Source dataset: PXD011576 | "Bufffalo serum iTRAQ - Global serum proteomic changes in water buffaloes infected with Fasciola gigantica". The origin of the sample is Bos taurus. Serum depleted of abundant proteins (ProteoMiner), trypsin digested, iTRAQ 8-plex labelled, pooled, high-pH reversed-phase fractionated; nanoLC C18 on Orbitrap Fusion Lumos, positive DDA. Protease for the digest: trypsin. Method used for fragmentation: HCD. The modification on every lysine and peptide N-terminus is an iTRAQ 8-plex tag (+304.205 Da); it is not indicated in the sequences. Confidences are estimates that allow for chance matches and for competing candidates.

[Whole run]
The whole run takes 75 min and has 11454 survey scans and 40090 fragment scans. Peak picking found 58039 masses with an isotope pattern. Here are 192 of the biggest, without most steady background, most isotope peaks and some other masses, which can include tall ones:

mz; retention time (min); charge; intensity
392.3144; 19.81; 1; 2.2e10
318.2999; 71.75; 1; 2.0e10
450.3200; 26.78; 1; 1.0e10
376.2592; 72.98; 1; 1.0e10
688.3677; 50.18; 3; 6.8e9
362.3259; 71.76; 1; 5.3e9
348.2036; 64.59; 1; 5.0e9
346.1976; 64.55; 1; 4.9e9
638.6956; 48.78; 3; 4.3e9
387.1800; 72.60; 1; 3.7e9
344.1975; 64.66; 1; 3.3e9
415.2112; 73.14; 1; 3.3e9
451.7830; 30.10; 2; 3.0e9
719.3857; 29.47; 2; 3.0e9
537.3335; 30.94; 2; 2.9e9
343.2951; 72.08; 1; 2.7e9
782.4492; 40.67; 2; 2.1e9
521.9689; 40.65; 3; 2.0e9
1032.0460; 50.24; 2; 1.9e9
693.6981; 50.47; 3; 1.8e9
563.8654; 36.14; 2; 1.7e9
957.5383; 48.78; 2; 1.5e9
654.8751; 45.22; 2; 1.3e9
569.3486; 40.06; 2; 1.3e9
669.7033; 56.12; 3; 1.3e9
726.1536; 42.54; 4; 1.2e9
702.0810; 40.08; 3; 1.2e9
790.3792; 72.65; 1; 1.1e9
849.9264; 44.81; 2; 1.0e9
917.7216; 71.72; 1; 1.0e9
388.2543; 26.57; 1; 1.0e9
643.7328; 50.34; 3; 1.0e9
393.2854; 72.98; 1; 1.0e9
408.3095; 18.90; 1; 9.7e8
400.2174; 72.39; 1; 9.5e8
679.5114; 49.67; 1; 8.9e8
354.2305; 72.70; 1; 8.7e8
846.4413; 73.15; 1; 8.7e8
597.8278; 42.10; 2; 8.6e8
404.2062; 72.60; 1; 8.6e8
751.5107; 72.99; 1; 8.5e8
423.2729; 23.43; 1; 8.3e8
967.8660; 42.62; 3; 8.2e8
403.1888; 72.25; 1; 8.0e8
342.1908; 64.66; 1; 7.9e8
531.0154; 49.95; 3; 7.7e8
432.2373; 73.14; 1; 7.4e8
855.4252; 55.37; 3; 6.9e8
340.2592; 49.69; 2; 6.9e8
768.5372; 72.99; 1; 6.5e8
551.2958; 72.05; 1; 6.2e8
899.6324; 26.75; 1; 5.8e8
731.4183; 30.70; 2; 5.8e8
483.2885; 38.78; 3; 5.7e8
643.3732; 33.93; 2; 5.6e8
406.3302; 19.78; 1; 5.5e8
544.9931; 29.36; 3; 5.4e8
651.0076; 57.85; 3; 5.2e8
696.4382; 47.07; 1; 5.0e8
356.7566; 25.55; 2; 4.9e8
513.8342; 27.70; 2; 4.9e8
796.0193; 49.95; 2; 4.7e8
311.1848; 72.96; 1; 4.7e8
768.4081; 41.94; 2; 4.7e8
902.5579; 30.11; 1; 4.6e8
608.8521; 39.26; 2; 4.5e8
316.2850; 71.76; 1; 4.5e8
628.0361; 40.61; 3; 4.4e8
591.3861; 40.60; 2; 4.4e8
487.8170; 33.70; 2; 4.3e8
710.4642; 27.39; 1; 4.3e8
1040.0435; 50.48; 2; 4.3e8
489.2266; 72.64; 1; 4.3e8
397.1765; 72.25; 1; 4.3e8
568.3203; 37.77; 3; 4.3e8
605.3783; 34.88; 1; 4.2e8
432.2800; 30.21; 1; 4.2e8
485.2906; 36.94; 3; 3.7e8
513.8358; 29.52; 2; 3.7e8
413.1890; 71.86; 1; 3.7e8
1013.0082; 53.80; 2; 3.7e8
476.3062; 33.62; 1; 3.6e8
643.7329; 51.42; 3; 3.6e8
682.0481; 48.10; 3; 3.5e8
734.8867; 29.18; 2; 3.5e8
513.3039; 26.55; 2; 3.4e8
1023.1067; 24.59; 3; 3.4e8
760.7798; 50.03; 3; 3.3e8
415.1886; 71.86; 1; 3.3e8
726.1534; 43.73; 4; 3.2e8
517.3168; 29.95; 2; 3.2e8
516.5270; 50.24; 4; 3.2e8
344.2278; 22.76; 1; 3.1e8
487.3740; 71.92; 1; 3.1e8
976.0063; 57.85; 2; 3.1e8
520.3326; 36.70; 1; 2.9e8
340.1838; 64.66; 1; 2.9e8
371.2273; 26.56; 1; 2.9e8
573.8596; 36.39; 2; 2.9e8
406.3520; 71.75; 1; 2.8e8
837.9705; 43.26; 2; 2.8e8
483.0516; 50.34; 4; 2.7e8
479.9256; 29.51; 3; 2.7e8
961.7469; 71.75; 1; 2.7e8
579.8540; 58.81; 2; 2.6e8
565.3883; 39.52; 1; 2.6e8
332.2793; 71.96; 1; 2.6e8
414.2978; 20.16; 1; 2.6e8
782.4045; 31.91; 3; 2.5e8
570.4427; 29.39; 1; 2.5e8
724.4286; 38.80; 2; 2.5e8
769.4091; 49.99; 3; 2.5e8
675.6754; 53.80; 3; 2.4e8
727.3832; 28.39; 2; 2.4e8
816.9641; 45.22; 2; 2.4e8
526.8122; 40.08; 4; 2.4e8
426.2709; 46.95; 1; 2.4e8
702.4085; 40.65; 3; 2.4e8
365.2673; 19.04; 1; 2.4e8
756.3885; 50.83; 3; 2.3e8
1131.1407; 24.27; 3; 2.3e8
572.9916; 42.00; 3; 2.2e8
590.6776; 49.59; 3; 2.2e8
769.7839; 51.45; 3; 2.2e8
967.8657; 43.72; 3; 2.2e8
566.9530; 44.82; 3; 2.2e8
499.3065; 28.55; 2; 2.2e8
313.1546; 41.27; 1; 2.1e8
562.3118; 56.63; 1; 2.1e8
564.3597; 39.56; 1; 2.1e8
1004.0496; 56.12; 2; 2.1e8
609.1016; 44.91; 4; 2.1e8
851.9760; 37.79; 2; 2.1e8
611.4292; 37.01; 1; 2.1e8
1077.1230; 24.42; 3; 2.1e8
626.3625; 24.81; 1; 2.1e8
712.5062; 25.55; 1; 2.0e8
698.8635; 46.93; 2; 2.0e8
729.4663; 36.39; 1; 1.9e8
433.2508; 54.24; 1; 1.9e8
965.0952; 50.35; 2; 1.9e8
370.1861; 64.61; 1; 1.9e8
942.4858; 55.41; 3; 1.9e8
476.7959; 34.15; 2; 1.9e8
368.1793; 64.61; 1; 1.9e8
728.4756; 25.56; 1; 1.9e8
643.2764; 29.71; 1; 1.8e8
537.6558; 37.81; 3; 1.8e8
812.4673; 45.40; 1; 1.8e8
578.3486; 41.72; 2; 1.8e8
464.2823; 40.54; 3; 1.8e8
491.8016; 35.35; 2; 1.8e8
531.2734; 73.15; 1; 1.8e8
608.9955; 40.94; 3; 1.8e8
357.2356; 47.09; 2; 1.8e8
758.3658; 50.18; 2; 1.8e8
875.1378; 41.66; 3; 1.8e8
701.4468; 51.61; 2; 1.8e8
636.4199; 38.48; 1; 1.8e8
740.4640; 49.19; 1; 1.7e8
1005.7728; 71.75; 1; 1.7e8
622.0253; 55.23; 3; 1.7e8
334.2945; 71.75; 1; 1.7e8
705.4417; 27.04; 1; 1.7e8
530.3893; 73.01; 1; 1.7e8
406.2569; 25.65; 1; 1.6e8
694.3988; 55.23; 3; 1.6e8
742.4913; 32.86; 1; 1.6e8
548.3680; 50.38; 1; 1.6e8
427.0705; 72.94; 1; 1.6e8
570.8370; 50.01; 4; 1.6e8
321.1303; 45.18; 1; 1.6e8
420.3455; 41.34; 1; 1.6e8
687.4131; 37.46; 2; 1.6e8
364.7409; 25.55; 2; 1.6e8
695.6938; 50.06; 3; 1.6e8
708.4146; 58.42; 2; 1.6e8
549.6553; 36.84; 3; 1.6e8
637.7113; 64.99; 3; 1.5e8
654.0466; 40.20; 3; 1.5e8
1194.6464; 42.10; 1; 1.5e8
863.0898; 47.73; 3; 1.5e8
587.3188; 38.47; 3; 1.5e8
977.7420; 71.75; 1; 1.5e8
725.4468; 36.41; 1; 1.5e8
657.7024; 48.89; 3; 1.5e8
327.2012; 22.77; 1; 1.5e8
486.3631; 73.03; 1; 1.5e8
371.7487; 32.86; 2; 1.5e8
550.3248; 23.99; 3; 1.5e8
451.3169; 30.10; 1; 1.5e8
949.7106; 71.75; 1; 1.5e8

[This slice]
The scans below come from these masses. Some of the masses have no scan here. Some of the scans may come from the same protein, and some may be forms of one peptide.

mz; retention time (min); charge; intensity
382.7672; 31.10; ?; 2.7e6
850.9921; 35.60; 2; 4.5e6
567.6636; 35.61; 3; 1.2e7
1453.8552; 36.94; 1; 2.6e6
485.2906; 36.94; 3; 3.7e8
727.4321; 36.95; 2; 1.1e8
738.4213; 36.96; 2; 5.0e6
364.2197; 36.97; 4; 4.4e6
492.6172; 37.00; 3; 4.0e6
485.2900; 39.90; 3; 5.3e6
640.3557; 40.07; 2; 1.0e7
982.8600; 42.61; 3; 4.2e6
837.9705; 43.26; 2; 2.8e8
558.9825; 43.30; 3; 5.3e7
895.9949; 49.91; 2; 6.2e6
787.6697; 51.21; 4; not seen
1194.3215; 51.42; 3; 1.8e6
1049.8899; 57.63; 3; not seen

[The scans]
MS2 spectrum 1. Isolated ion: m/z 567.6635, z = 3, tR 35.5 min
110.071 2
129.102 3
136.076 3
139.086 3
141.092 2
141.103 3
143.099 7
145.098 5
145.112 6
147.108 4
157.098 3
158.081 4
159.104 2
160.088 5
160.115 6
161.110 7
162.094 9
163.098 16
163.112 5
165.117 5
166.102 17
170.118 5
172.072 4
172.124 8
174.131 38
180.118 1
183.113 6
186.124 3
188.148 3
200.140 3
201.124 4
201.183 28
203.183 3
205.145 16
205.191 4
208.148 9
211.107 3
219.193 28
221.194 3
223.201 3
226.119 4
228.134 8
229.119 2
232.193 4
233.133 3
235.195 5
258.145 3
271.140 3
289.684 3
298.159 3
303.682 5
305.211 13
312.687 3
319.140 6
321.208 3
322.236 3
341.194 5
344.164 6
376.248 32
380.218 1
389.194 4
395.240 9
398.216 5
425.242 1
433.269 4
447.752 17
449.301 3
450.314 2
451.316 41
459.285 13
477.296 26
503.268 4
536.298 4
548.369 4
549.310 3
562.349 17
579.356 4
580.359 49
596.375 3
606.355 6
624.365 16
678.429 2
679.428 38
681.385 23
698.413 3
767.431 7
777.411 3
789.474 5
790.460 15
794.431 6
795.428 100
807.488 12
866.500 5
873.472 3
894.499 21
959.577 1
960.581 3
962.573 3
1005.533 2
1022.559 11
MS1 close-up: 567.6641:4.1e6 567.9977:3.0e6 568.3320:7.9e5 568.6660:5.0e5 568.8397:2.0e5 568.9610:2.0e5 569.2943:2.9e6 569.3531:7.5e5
Fragment matches: {"y(1)+": 451.316, "y(2)+": 580.359, "y(3)+": 679.428, "y(4)+": 807.488, "b(1)+": 376.248, "b(2)+": 477.296, "b(3)+": 624.365, "b(4)+": 681.385, "b(5)+": 795.428, "b(6)+": 894.499, "b(7)+": 1022.559, "y(2)-H2O+": 562.349, "y(4)-H2O+": 789.474, "y(4)-NH3+": 790.460, "y(4)-H2O++": 395.240, "b(2)-H2O+": 459.285, "b(3)-H2O+": 606.355, "b(5)-H2O+": 777.411, "b(7)-NH3+": 1005.533, "a(2)+": 449.301, "a(3)+": 596.375, "a(5)+": 767.431, "a(6)+": 866.500, "internal GN": 172.072, "internal VQ-CO": 200.140, "internal VE-CO": 201.124, "internal VE-H2O": 211.107, "internal VQ": 228.134, "internal VE": 229.119, "internal GNV": 271.140, "internal FGN": 319.140, "cleaved tag": 305.211}
Assignment: ATFGNVQVEK (confidence 99%)
Protein: Complement C3 (C3, Q2UVX4, Bos taurus)

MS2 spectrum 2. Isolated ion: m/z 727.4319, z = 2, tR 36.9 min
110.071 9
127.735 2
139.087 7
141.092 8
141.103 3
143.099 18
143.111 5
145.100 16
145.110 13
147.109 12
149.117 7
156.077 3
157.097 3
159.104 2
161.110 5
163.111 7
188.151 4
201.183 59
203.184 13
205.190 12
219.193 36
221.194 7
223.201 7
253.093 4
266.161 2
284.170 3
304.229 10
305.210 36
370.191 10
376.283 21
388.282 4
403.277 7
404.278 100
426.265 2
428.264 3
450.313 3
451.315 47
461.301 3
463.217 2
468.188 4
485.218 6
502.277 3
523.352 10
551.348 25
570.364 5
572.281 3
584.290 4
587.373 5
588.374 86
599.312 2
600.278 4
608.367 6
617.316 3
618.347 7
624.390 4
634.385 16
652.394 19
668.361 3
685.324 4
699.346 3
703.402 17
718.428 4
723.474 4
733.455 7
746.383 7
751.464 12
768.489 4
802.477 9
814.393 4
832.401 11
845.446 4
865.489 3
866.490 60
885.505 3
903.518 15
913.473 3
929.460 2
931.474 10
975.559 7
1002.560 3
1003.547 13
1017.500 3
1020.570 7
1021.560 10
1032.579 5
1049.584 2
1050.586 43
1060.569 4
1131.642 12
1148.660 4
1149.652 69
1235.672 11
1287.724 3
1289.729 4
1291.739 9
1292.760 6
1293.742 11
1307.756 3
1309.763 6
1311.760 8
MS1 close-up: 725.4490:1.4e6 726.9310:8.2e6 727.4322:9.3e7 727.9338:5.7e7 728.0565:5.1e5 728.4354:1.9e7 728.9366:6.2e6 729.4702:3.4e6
Fragment matches: {"y(1)+": 451.315, "y(2)+": 588.374, "y(3)+": 703.402, "y(4)+": 802.477, "y(5)+": 903.518, "y(6)+": 1050.586, "b(1)+": 404.278, "b(2)+": 551.348, "b(3)+": 652.394, "b(4)+": 751.464, "b(5)+": 866.490, "b(6)+": 1003.547, "b(6)++": 502.277, "y(2)-H2O+": 570.364, "y(5)-H2O+": 885.505, "y(6)-H2O+": 1032.579, "b(3)-H2O+": 634.385, "b(4)-H2O+": 733.455, "a(1)+": 376.283, "a(2)+": 523.352, "a(6)+": 975.559, "precursor-H2O++": 718.428, "internal DH": 253.093, "internal FTVD": 463.217, "immonium H": 110.071, "cleaved tag": 305.210}
Assignment: VFTVDHK (confidence 99%)
Protein: Complement C3 (C3, Q2UVX4, Bos taurus)

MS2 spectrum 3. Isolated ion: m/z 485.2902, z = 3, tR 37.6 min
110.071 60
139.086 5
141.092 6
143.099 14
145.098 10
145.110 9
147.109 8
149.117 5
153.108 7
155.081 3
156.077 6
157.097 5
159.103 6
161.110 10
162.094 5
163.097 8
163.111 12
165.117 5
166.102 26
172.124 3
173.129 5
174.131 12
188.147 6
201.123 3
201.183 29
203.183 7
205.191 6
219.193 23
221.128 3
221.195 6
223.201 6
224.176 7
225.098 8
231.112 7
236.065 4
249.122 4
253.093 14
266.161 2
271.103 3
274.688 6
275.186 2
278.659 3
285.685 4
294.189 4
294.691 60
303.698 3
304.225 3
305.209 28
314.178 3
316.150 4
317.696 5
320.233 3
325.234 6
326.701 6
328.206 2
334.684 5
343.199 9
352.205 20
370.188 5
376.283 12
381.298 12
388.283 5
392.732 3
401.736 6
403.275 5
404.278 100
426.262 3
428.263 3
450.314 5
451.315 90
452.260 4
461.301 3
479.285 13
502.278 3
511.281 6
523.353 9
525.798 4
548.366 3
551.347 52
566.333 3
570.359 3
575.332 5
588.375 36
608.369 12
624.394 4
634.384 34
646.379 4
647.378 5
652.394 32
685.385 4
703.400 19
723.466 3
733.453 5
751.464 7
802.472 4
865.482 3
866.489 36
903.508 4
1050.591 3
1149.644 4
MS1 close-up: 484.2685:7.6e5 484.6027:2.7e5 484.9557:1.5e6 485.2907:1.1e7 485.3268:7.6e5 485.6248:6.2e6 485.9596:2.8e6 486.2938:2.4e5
The same neutral mass as scan 2, in a different charge state. The peaks in common include that scan's b(5)+, b(6)++, y(1)+, y(2)+, y(3)+, y(4)+, y(5)+ and y(6)+.
Fragment matches: {"y(1)+": 451.315, "y(2)+": 588.375, "y(2)++": 294.691, "y(3)+": 703.400, "y(3)++": 352.205, "y(4)+": 802.472, "y(4)++": 401.736, "y(5)+": 903.508, "y(5)++": 452.260, "y(6)+": 1050.591, "y(6)++": 525.798, "b(1)+": 404.278, "b(2)+": 551.347, "b(3)+": 652.394, "b(4)+": 751.464, "b(5)+": 866.489, "b(6)++": 502.278, "y(3)-H2O+": 685.385, "y(3)-H2O++": 343.199, "y(4)-H2O++": 392.732, "b(3)-H2O+": 634.384, "b(4)-H2O+": 733.453, "a(1)+": 376.283, "a(2)+": 523.353, "a(3)+": 624.394, "a(4)+": 723.466, "precursor-H2O+++": 479.285, "internal TV-CO": 173.129, "internal TV": 201.123, "internal FT-CO": 221.128, "internal DH-CO": 225.098, "internal FT-H2O": 231.112, "internal FT": 249.122, "internal DH": 253.093, "internal TVD": 316.150, "immonium H": 110.071, "cleaved tag": 305.209}
Assignment: VFTVDHK (confidence 99%)
Protein: Complement C3 (C3, Q2UVX4, Bos taurus)

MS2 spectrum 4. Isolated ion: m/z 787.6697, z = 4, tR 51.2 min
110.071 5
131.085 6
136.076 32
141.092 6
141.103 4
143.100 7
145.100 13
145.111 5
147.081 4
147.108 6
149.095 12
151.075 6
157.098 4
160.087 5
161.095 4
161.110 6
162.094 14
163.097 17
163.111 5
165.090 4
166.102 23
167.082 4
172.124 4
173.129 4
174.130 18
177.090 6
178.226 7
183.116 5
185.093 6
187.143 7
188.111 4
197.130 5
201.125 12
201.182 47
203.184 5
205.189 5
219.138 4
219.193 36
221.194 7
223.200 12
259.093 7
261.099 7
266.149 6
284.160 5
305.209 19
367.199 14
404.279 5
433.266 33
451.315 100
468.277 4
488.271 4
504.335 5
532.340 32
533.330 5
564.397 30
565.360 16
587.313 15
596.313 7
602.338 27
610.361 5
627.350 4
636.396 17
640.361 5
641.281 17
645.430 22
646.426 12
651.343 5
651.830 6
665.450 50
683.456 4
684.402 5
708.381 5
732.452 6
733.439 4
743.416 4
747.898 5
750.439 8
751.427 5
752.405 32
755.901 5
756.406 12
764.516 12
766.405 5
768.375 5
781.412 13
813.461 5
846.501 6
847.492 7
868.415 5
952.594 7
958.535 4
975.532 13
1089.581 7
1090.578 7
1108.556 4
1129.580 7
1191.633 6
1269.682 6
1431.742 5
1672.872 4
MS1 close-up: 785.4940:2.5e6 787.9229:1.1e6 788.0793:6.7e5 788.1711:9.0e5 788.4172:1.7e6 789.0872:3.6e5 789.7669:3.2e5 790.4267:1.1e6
Fragment matches: {"y(1)+": 451.315, "y(2)+": 564.397, "y(3)+": 665.450, "y(4)+": 764.516, "y(6)+": 952.594, "b(1)+": 433.266, "b(2)+": 532.340, "b(3)+": 645.430, "b(4)+": 732.452, "b(5)+": 846.501, "b(6)+": 975.532, "b(7)+": 1089.581, "a(2)+": 504.335, "immonium Y": 136.076, "cleaved tag": 305.209, "b(7)+ isotope": 1090.578}
Assignment: QVLSNENTQLNSNN(deam)GYLSTVTIK with an M+1 precursor (confidence 55%); else QVLSNENTQLN(deam)SNNGYLSTVTIK with an M+1 precursor (confidence 10%); else QVLSNENTQLNSN(deam)NGYLSTVTIK with an M+1 precursor (confidence 10%); else QVLSNEN(deam)TQLNSNNGYLSTVTIK with an M+1 precursor (confidence 5%)
Protein: Complement C3 (C3, Q2UVX4, Bos taurus)

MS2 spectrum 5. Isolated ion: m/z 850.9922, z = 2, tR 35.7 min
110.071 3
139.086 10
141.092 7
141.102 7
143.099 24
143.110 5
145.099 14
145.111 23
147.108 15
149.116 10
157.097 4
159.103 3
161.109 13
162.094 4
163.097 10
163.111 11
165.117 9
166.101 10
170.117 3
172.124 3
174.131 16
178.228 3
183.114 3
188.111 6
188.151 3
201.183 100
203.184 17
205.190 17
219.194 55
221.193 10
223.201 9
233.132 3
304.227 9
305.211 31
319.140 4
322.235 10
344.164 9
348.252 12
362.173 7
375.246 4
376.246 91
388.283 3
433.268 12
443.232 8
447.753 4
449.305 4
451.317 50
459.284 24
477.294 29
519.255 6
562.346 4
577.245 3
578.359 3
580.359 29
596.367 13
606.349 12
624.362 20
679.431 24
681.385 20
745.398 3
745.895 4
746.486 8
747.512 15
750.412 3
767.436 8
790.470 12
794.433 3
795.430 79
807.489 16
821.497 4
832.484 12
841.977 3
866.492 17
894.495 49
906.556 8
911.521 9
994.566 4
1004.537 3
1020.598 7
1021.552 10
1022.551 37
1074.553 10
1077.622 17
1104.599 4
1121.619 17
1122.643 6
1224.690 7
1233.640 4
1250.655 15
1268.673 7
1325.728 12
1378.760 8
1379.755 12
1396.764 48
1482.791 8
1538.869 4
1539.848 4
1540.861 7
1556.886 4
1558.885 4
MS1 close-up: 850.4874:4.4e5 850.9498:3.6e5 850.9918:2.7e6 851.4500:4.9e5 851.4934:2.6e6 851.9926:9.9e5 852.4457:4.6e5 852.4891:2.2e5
The same neutral mass as scan 1, at another charge and at about the same time. The peaks in common include that scan's b(4)+, b(5)+, b(6)+, b(7)+, y(1)+, y(2)+, y(3)+ and y(4)+.
Fragment matches: {"y(1)+": 451.317, "y(2)+": 580.359, "y(3)+": 679.431, "y(4)+": 807.489, "y(5)+": 906.556, "y(6)+": 1020.598, "y(7)+": 1077.622, "y(8)+": 1224.690, "y(9)+": 1325.728, "b(1)+": 376.246, "b(2)+": 477.294, "b(3)+": 624.362, "b(4)+": 681.385, "b(5)+": 795.430, "b(6)+": 894.495, "b(7)+": 1022.551, "b(8)+": 1121.619, "b(9)+": 1250.655, "y(2)-H2O+": 562.346, "y(4)-NH3+": 790.470, "b(2)-H2O+": 459.284, "b(3)-H2O+": 606.349, "b(7)-H2O+": 1004.537, "b(8)-NH3+": 1104.599, "b(9)-NH3+": 1233.640, "a(1)+": 348.252, "a(2)+": 449.305, "a(3)+": 596.367, "a(5)+": 767.436, "precursor-H2O++": 841.977, "internal FGN": 319.140, "cleaved tag": 305.211}
Assignment: ATFGNVQVEK (confidence 99%)
Protein: Complement C3 (C3, Q2UVX4, Bos taurus)

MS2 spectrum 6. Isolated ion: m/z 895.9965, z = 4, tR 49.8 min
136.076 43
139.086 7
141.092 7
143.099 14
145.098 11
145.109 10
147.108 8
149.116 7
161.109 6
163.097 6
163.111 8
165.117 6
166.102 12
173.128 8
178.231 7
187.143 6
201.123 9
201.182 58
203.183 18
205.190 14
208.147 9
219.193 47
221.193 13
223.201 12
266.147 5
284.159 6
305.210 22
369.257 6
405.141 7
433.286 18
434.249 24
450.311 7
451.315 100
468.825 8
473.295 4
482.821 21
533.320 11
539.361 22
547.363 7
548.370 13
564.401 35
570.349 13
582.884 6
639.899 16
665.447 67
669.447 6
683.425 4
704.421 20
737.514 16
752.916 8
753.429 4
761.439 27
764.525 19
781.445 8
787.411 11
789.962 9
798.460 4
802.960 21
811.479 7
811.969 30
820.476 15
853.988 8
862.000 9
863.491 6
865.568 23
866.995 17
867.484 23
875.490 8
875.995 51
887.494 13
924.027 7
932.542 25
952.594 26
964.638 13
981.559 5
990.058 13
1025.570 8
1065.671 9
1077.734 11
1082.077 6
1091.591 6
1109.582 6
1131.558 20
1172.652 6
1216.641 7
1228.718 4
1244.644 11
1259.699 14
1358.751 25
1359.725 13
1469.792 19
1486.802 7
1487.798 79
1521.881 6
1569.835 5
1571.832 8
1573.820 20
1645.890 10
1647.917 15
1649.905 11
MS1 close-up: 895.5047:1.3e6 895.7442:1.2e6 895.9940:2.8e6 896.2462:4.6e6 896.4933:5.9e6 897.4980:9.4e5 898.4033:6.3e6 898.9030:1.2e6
Fragment matches: {"y(1)+": 451.315, "y(2)+": 564.401, "y(3)+": 665.447, "y(4)+": 764.525, "y(6)+": 952.594, "y(7)+": 1065.671, "b(1)+": 737.514, "b(1)++": 369.257, "b(2)+": 865.568, "b(2)++": 433.286, "b(3)+": 964.638, "b(3)++": 482.821, "b(4)+": 1077.734, "b(4)++": 539.361, "b(5)++": 582.884, "b(6)++": 639.899, "b(7)++": 704.421, "b(8)+": 1521.881, "b(8)++": 761.439, "b(9)++": 811.969, "b(10)++": 875.995, "b(11)++": 932.542, "b(9)-H2O++": 802.960, "b(10)-H2O++": 866.995, "b(10)-NH3++": 867.484, "b(11)-NH3++": 924.027, "internal LS-CO": 173.128, "internal LS": 201.123, "immonium Y": 136.076, "cleaved tag": 305.210}
Assignment: KQVLSNENTQLNSNN(deam)GYLSTVTIK with an M+2 precursor (confidence 45%); else KQVLSNENTQLN(deam)SNNGYLSTVTIK with an M+2 precursor (confidence 30%); else KQVLSNENTQLNSN(deam)NGYLSTVTIK with an M+2 precursor (confidence 10%)
Protein: Complement C3 (C3, Q2UVX4, Bos taurus)

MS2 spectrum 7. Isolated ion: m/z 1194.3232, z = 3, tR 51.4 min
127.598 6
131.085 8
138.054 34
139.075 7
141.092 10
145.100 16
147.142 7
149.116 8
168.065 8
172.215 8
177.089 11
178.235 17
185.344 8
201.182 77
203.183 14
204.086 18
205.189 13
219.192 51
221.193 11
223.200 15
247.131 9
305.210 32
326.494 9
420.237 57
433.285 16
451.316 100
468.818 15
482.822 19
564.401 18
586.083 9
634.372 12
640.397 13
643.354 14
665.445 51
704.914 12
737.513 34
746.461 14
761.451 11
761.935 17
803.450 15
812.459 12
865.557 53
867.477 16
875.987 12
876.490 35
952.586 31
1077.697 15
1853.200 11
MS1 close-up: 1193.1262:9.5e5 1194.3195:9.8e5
Fragment matches: {"y(1)+": 451.316, "y(2)+": 564.401, "y(3)+": 665.445, "y(6)+": 952.586, "b(1)+": 737.513, "b(2)+": 865.557, "b(2)++": 433.285, "b(3)++": 482.822, "b(6)++": 640.397, "b(7)++": 704.914, "b(8)++": 761.935, "b(9)++": 812.459, "b(10)++": 876.490, "y(9)-H2O++": 634.372, "b(9)-H2O++": 803.450, "b(10)-H2O++": 867.477, "cleaved tag": 305.210}
Assignment: KQVLSN(deam)ENTQLNSNNGYLSTVTIK with an M+2 precursor (confidence 85%)
Protein: Complement C3 (C3, Q2UVX4, Bos taurus)

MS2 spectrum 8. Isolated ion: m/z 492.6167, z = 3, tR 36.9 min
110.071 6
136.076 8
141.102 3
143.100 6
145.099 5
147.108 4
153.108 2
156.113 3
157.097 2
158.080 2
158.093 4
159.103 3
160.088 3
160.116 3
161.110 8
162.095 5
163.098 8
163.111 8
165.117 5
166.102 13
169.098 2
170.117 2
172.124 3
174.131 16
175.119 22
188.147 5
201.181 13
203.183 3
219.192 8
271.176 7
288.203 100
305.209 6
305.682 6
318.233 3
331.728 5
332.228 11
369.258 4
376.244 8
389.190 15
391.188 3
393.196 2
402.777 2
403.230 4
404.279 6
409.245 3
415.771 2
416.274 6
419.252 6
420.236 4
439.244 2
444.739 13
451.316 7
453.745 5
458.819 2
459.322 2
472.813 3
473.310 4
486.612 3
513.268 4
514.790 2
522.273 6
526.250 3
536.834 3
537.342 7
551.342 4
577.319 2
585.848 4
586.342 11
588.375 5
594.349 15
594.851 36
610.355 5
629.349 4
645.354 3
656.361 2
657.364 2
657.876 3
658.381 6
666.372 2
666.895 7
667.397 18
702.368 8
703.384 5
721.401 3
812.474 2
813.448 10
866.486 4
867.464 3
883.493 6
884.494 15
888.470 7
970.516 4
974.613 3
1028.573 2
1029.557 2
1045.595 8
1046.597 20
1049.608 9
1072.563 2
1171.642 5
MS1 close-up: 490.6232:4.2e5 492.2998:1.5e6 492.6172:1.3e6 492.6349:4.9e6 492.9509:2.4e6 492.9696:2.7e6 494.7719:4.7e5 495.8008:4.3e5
Fragment matches: no assignments
Assignment: not identified

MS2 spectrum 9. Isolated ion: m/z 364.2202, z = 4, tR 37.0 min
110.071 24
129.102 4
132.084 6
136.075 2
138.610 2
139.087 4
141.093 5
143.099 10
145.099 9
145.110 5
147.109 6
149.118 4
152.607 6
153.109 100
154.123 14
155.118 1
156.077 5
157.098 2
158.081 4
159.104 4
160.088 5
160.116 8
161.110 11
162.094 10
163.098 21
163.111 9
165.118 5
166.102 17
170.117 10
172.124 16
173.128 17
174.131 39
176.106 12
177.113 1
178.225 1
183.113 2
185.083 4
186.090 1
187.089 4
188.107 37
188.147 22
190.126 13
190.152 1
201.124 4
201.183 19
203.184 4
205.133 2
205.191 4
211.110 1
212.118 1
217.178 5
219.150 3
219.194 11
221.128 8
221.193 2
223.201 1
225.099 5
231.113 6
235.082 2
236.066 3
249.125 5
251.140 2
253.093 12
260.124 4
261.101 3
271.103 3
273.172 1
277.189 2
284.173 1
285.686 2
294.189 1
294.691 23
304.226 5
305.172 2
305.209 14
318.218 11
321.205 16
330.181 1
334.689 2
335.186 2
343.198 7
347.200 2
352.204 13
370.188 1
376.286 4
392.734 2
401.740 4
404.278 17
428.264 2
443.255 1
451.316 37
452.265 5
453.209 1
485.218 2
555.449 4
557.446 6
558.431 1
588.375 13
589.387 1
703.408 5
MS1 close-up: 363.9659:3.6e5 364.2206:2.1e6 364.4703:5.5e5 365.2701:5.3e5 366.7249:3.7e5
The same neutral mass as scan 2, in a different charge state and at about the same time. Recurring here: scan 2's b(1)+, y(1)+, y(2)+ and y(3)+.
Fragment matches: {"y(1)+": 451.316, "y(2)+": 588.375, "y(2)++": 294.691, "y(3)+": 703.408, "y(3)++": 352.204, "y(4)++": 401.740, "y(5)++": 452.265, "b(1)+": 404.278, "y(3)-H2O++": 343.198, "y(4)-H2O++": 392.734, "y(5)-H2O++": 443.255, "a(1)+": 376.286, "immonium H": 110.071, "cleaved tag": 305.209}
Assignment: VFTVDHK (confidence 99%)
Protein: Complement C3 (C3, Q2UVX4, Bos taurus)

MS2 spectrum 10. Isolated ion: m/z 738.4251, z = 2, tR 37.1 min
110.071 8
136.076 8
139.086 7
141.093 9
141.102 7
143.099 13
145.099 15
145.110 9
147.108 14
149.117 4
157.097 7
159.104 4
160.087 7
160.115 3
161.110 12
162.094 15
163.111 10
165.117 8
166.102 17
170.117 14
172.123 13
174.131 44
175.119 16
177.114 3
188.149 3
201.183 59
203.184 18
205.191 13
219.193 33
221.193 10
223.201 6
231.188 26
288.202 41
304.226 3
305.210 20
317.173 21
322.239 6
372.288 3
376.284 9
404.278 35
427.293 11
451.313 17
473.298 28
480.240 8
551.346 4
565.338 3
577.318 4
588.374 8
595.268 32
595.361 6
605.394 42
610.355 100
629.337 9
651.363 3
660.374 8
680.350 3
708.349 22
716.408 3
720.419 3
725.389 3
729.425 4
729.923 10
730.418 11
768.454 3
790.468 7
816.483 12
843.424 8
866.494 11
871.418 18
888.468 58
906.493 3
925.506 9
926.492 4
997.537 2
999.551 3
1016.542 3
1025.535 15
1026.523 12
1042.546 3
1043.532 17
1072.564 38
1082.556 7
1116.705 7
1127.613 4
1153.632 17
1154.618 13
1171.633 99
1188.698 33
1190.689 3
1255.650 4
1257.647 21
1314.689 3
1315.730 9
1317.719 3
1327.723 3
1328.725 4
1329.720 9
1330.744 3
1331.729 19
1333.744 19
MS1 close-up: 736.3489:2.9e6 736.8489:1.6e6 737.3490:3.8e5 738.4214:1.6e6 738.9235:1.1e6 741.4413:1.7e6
Relative to scan 9, this peptide measures about 21.98 Da heavier. Recurring here: scan 9's b(1)+, y(1)+ and y(2)+. Moved by the same mass: scan 9's y(3)+ to 725.389.
Fragment matches: {"y(1)+": 451.313, "y(2)+": 588.374, "y(3)+": 725.389, "y(5)+": 925.506, "y(6)+": 1072.564, "b(1)+": 404.278, "b(2)+": 551.346, "b(5)+": 888.468, "b(6)+": 1025.535, "y(3)-NH3+": 708.349, "a(1)+": 376.284, "a(6)+": 997.537, "immonium H": 110.071, "cleaved tag": 305.210}
Assignment: VFTVDHK + a sodium ion in place of a proton (+21.982 Da) (site open) (confidence 90%)
Protein: Complement C3 (C3, Q2UVX4, Bos taurus)

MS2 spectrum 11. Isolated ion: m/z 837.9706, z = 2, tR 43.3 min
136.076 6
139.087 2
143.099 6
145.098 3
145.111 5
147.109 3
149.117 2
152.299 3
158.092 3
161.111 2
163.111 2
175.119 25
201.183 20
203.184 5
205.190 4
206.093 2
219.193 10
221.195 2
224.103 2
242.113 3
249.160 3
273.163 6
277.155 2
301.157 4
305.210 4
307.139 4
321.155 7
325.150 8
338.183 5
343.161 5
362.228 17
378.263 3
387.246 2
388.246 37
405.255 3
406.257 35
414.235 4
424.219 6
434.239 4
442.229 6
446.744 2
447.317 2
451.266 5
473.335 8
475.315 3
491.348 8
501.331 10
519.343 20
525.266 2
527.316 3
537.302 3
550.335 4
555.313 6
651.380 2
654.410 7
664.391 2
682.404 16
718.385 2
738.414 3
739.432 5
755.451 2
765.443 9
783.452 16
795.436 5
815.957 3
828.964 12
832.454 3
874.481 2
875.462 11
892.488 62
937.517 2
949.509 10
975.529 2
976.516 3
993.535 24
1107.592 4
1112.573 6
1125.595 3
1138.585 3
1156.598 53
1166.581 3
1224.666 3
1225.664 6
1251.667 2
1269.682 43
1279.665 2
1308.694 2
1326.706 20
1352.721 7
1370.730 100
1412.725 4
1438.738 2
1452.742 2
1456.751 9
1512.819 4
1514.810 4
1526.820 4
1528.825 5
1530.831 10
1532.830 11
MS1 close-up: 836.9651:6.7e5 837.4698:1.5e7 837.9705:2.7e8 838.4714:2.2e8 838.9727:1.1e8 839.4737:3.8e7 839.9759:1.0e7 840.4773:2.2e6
Fragment matches: {"y(1)+": 175.119, "y(2)+": 338.183, "y(3)+": 451.266, "y(4)+": 550.335, "y(5)+": 651.380, "y(6)+": 738.414, "y(7)+": 795.436, "y(8)+": 892.488, "y(8)++": 446.744, "y(9)+": 993.535, "y(10)+": 1156.598, "y(11)+": 1269.682, "b(1)+": 406.257, "b(2)+": 519.343, "b(3)+": 682.404, "b(4)+": 783.452, "b(6)+": 937.517, "b(8)+": 1125.595, "b(9)+": 1224.666, "y(1)-NH3+": 158.092, "y(2)-NH3+": 321.155, "y(3)-NH3+": 434.239, "y(8)-H2O+": 874.481, "y(8)-NH3+": 875.462, "y(9)-H2O+": 975.529, "y(9)-NH3+": 976.516, "y(10)-H2O+": 1138.585, "y(11)-H2O+": 1251.667, "b(2)-H2O+": 501.331, "b(3)-H2O+": 664.391, "b(4)-H2O+": 765.443, "b(8)-H2O+": 1107.592, "a(1)+": 378.263, "a(2)+": 491.348, "a(3)+": 654.410, "precursor-H2O++": 828.964, "internal PGS-H2O": 224.103, "internal PGS": 242.113, "internal IY-CO": 249.160, "internal IY": 277.155, "internal TPGS": 343.161, "internal PGSTV": 442.229, "internal PGSTVL": 555.313, "immonium Y": 136.076, "cleaved tag": 305.210}
Assignment: TIYTPGSTVLYR (confidence 99%)
Protein: Complement C3 (C3, Q2UVX4, Bos taurus)

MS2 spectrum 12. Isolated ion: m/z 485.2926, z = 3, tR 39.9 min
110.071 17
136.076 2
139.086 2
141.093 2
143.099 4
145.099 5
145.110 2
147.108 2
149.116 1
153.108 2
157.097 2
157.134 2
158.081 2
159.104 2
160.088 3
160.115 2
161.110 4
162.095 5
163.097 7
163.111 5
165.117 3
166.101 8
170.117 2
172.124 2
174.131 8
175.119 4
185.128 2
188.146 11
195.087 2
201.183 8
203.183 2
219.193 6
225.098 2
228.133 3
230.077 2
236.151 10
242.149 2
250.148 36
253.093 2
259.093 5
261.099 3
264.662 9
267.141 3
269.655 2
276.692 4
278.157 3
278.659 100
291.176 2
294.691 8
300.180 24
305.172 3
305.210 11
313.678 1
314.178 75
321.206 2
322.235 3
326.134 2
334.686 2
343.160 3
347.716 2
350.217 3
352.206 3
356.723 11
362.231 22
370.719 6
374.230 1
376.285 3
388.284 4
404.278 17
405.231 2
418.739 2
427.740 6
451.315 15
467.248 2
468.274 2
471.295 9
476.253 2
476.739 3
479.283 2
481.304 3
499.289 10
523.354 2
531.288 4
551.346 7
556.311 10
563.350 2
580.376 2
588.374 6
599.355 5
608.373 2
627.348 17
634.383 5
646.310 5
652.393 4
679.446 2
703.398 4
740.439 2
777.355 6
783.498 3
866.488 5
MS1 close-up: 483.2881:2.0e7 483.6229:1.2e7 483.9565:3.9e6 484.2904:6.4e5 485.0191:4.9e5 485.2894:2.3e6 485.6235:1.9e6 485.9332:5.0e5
The same neutral mass as scan 9, in a different charge state, but 3 min later. Shared peaks include scan 9's b(1)+, y(1)+, y(2)+, y(2)++, y(3)+ and y(3)++.
Fragment matches: {"y(1)+": 451.315, "y(2)+": 588.374, "y(2)++": 294.691, "y(3)+": 703.398, "y(3)++": 352.206, "b(1)+": 404.278, "b(2)+": 551.346, "b(3)+": 652.393, "b(5)+": 866.488, "b(3)-H2O+": 634.383, "a(1)+": 376.285, "a(2)+": 523.354, "precursor-H2O+++": 479.283, "immonium H": 110.071, "cleaved tag": 305.210}
Assignment: VFTVDHK (confidence 90%)
Protein: Complement C3 (C3, Q2UVX4, Bos taurus)

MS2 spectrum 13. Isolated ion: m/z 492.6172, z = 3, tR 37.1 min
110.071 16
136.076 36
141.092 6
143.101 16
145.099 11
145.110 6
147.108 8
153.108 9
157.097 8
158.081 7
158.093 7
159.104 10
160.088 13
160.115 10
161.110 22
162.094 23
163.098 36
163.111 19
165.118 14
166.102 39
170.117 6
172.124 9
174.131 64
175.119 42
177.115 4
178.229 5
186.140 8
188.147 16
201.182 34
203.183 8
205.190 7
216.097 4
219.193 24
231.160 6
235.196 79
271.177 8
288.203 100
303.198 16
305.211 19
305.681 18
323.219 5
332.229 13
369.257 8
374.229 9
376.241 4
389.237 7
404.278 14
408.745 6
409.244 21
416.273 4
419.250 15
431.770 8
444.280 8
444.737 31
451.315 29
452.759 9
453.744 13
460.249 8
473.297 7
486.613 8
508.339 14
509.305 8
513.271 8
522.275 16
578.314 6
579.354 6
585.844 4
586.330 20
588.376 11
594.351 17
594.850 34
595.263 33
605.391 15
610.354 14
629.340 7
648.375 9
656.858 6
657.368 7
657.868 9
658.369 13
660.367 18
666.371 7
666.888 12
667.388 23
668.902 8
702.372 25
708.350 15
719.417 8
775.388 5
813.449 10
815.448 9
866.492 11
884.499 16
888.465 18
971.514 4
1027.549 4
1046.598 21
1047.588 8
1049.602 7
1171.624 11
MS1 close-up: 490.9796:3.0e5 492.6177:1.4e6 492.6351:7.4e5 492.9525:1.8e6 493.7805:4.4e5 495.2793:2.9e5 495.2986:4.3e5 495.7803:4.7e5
Fragment matches: no assignments
Assignment: unidentified

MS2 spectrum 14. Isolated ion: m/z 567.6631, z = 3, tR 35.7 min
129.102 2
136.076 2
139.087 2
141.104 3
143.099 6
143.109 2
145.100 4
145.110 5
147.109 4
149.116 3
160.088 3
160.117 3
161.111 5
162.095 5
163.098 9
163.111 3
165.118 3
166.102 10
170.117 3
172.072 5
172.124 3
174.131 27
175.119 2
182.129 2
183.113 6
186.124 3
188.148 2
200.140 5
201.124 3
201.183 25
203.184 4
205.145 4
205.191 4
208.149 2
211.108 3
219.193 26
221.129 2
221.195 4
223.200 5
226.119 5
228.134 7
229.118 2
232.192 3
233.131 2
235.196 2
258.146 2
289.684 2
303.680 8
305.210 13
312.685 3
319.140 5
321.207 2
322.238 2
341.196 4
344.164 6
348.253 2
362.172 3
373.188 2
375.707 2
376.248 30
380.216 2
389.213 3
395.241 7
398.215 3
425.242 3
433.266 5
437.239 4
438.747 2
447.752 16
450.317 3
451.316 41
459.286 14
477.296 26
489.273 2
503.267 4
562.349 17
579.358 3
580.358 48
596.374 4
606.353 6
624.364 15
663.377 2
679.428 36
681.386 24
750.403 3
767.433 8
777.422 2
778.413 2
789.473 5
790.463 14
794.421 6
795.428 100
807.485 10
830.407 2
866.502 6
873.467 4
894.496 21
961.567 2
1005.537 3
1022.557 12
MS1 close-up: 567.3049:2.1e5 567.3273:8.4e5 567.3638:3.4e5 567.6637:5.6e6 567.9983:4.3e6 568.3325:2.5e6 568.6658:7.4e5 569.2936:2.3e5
Same precursor as scan 1 and at about the same time. Recurring here: scan 1's b(4)+, b(5)+, b(6)+, b(7)+, y(1)+, y(2)+, y(3)+ and y(4)+.
Fragment matches: {"y(1)+": 451.316, "y(2)+": 580.358, "y(3)+": 679.428, "y(4)+": 807.485, "y(9)++": 663.377, "b(1)+": 376.248, "b(2)+": 477.296, "b(3)+": 624.364, "b(4)+": 681.386, "b(5)+": 795.428, "b(6)+": 894.496, "b(7)+": 1022.557, "y(2)-H2O+": 562.349, "y(4)-H2O+": 789.473, "y(4)-NH3+": 790.463, "y(4)-H2O++": 395.241, "b(2)-H2O+": 459.286, "b(3)-H2O+": 606.353, "b(5)-H2O+": 777.422, "b(7)-NH3+": 1005.537, "a(1)+": 348.253, "a(3)+": 596.374, "a(5)+": 767.433, "a(6)+": 866.502, "internal GN": 172.072, "internal VQ-CO": 200.140, "internal VE-CO": 201.124, "internal VE-H2O": 211.108, "internal VQ": 228.134, "internal VE": 229.118, "internal FGN": 319.140, "cleaved tag": 305.210}
Assignment: ATFGNVQVEK (confidence 99%)
Protein: Complement C3 (C3, Q2UVX4, Bos taurus)

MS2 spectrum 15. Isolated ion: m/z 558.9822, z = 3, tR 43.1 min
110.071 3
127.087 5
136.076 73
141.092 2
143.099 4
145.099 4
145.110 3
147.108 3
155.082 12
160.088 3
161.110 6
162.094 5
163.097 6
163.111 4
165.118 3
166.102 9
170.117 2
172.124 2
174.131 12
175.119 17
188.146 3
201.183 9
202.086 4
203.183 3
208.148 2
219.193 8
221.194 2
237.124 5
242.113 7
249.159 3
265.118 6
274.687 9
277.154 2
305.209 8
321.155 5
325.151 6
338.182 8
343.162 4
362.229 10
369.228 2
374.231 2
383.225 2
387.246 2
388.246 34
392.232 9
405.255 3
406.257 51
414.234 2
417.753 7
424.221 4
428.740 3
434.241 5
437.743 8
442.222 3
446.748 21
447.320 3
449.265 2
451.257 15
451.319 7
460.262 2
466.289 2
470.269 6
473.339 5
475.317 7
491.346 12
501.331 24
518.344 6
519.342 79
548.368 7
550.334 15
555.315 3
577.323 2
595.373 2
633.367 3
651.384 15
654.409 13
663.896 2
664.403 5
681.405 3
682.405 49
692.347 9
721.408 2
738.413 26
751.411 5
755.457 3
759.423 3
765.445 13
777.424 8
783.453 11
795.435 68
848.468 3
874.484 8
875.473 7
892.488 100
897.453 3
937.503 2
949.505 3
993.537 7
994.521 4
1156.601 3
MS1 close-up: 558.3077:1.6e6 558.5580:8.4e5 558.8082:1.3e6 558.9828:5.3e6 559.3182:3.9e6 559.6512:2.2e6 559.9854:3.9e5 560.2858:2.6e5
Same neutral mass as scan 11, in a different charge state and at about the same time. Shared peaks include scan 11's y(4)+, y(5)+, y(6)+, y(7)+, y(8)+, y(8)++, y(9)+ and y(10)+.
Fragment matches: {"y(1)+": 175.119, "y(2)+": 338.182, "y(4)+": 550.334, "y(5)+": 651.384, "y(6)+": 738.413, "y(7)+": 795.435, "y(8)+": 892.488, "y(8)++": 446.748, "y(9)+": 993.537, "y(10)+": 1156.601, "b(1)+": 406.257, "b(2)+": 519.342, "b(3)+": 682.405, "b(4)+": 783.453, "y(2)-NH3+": 321.155, "y(3)-NH3+": 434.241, "y(5)-H2O+": 633.367, "y(7)-H2O+": 777.424, "y(8)-H2O+": 874.484, "y(8)-H2O++": 437.743, "b(2)-H2O+": 501.331, "b(3)-H2O+": 664.403, "b(4)-H2O+": 765.445, "a(2)+": 491.346, "a(3)+": 654.409, "a(4)+": 755.457, "internal PG-CO": 127.087, "internal PG": 155.082, "internal YT-CO": 237.124, "internal PGS": 242.113, "internal IY-CO": 249.159, "internal YT": 265.118, "internal IY": 277.154, "internal TPGS": 343.162, "internal PGSTVL": 555.315, "immonium Y": 136.076}
Assignment: TIYTPGSTVLYR (confidence 99%)
Protein: Complement C3 (C3, Q2UVX4, Bos taurus)

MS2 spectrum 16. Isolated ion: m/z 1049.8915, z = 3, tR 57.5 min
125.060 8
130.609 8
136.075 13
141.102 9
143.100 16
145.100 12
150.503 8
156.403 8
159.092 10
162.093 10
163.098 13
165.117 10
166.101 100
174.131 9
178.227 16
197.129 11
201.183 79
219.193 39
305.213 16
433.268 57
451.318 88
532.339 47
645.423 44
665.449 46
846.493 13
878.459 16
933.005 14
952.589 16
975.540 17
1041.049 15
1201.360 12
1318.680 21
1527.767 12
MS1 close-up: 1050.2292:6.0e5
Fragment matches: {"y(1)+": 451.318, "y(3)+": 665.449, "y(6)+": 952.589, "b(1)+": 433.268, "b(2)+": 532.339, "b(3)+": 645.423, "b(5)+": 846.493, "b(6)+": 975.540, "b(9)+": 1318.680, "immonium Y": 136.075, "cleaved tag": 305.213}
Assignment: QVLSNENTQLNSNN(deam)GYLSTVTIK with an M+1 precursor (confidence 60%); else QVLSNENTQLNSN(deam)NGYLSTVTIK with an M+1 precursor (confidence 15%); else QVLSNENTQLN(deam)SNNGYLSTVTIK with an M+1 precursor (confidence 10%)
Protein: Complement C3 (C3, Q2UVX4, Bos taurus)

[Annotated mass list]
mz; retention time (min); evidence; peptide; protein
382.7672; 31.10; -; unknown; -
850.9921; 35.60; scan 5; ATFGNVQVEK; C3
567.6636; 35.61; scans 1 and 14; ATFGNVQVEK; C3
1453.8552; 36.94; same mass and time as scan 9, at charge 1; VFTVDHK; C3
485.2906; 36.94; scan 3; VFTVDHK; C3
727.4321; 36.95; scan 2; VFTVDHK; C3
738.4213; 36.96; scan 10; VFTVDHK, carrying a sodium ion in place of a proton (+21.982 Da) at an undetermined site; C3
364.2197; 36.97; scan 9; VFTVDHK; C3
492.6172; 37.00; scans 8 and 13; unknown; -
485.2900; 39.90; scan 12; VFTVDHK; C3
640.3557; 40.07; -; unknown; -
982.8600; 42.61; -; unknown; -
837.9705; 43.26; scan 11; TIYTPGSTVLYR; C3
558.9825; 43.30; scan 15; TIYTPGSTVLYR; C3
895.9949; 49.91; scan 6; KQVLSNENTQLNSNN(deam)GYLSTVTIK with an M+2 precursor (uncertain); C3
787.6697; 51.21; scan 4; QVLSNENTQLNSNN(deam)GYLSTVTIK with an M+1 precursor (uncertain); C3
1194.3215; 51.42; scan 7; KQVLSN(deam)ENTQLNSNNGYLSTVTIK with an M+2 precursor; C3
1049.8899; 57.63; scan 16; QVLSNENTQLNSNN(deam)GYLSTVTIK with an M+1 precursor (uncertain); C3

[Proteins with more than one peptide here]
- Scans 1, 2, 3, 4, 5, 6, 7, 9, 10, 11, 12, 14, 15 and 16: 5 peptides of Complement C3 (C3, Q2UVX4, Bos taurus). These scans cover residues 66-89, 109-118 and 136-154 of its 1661 residues.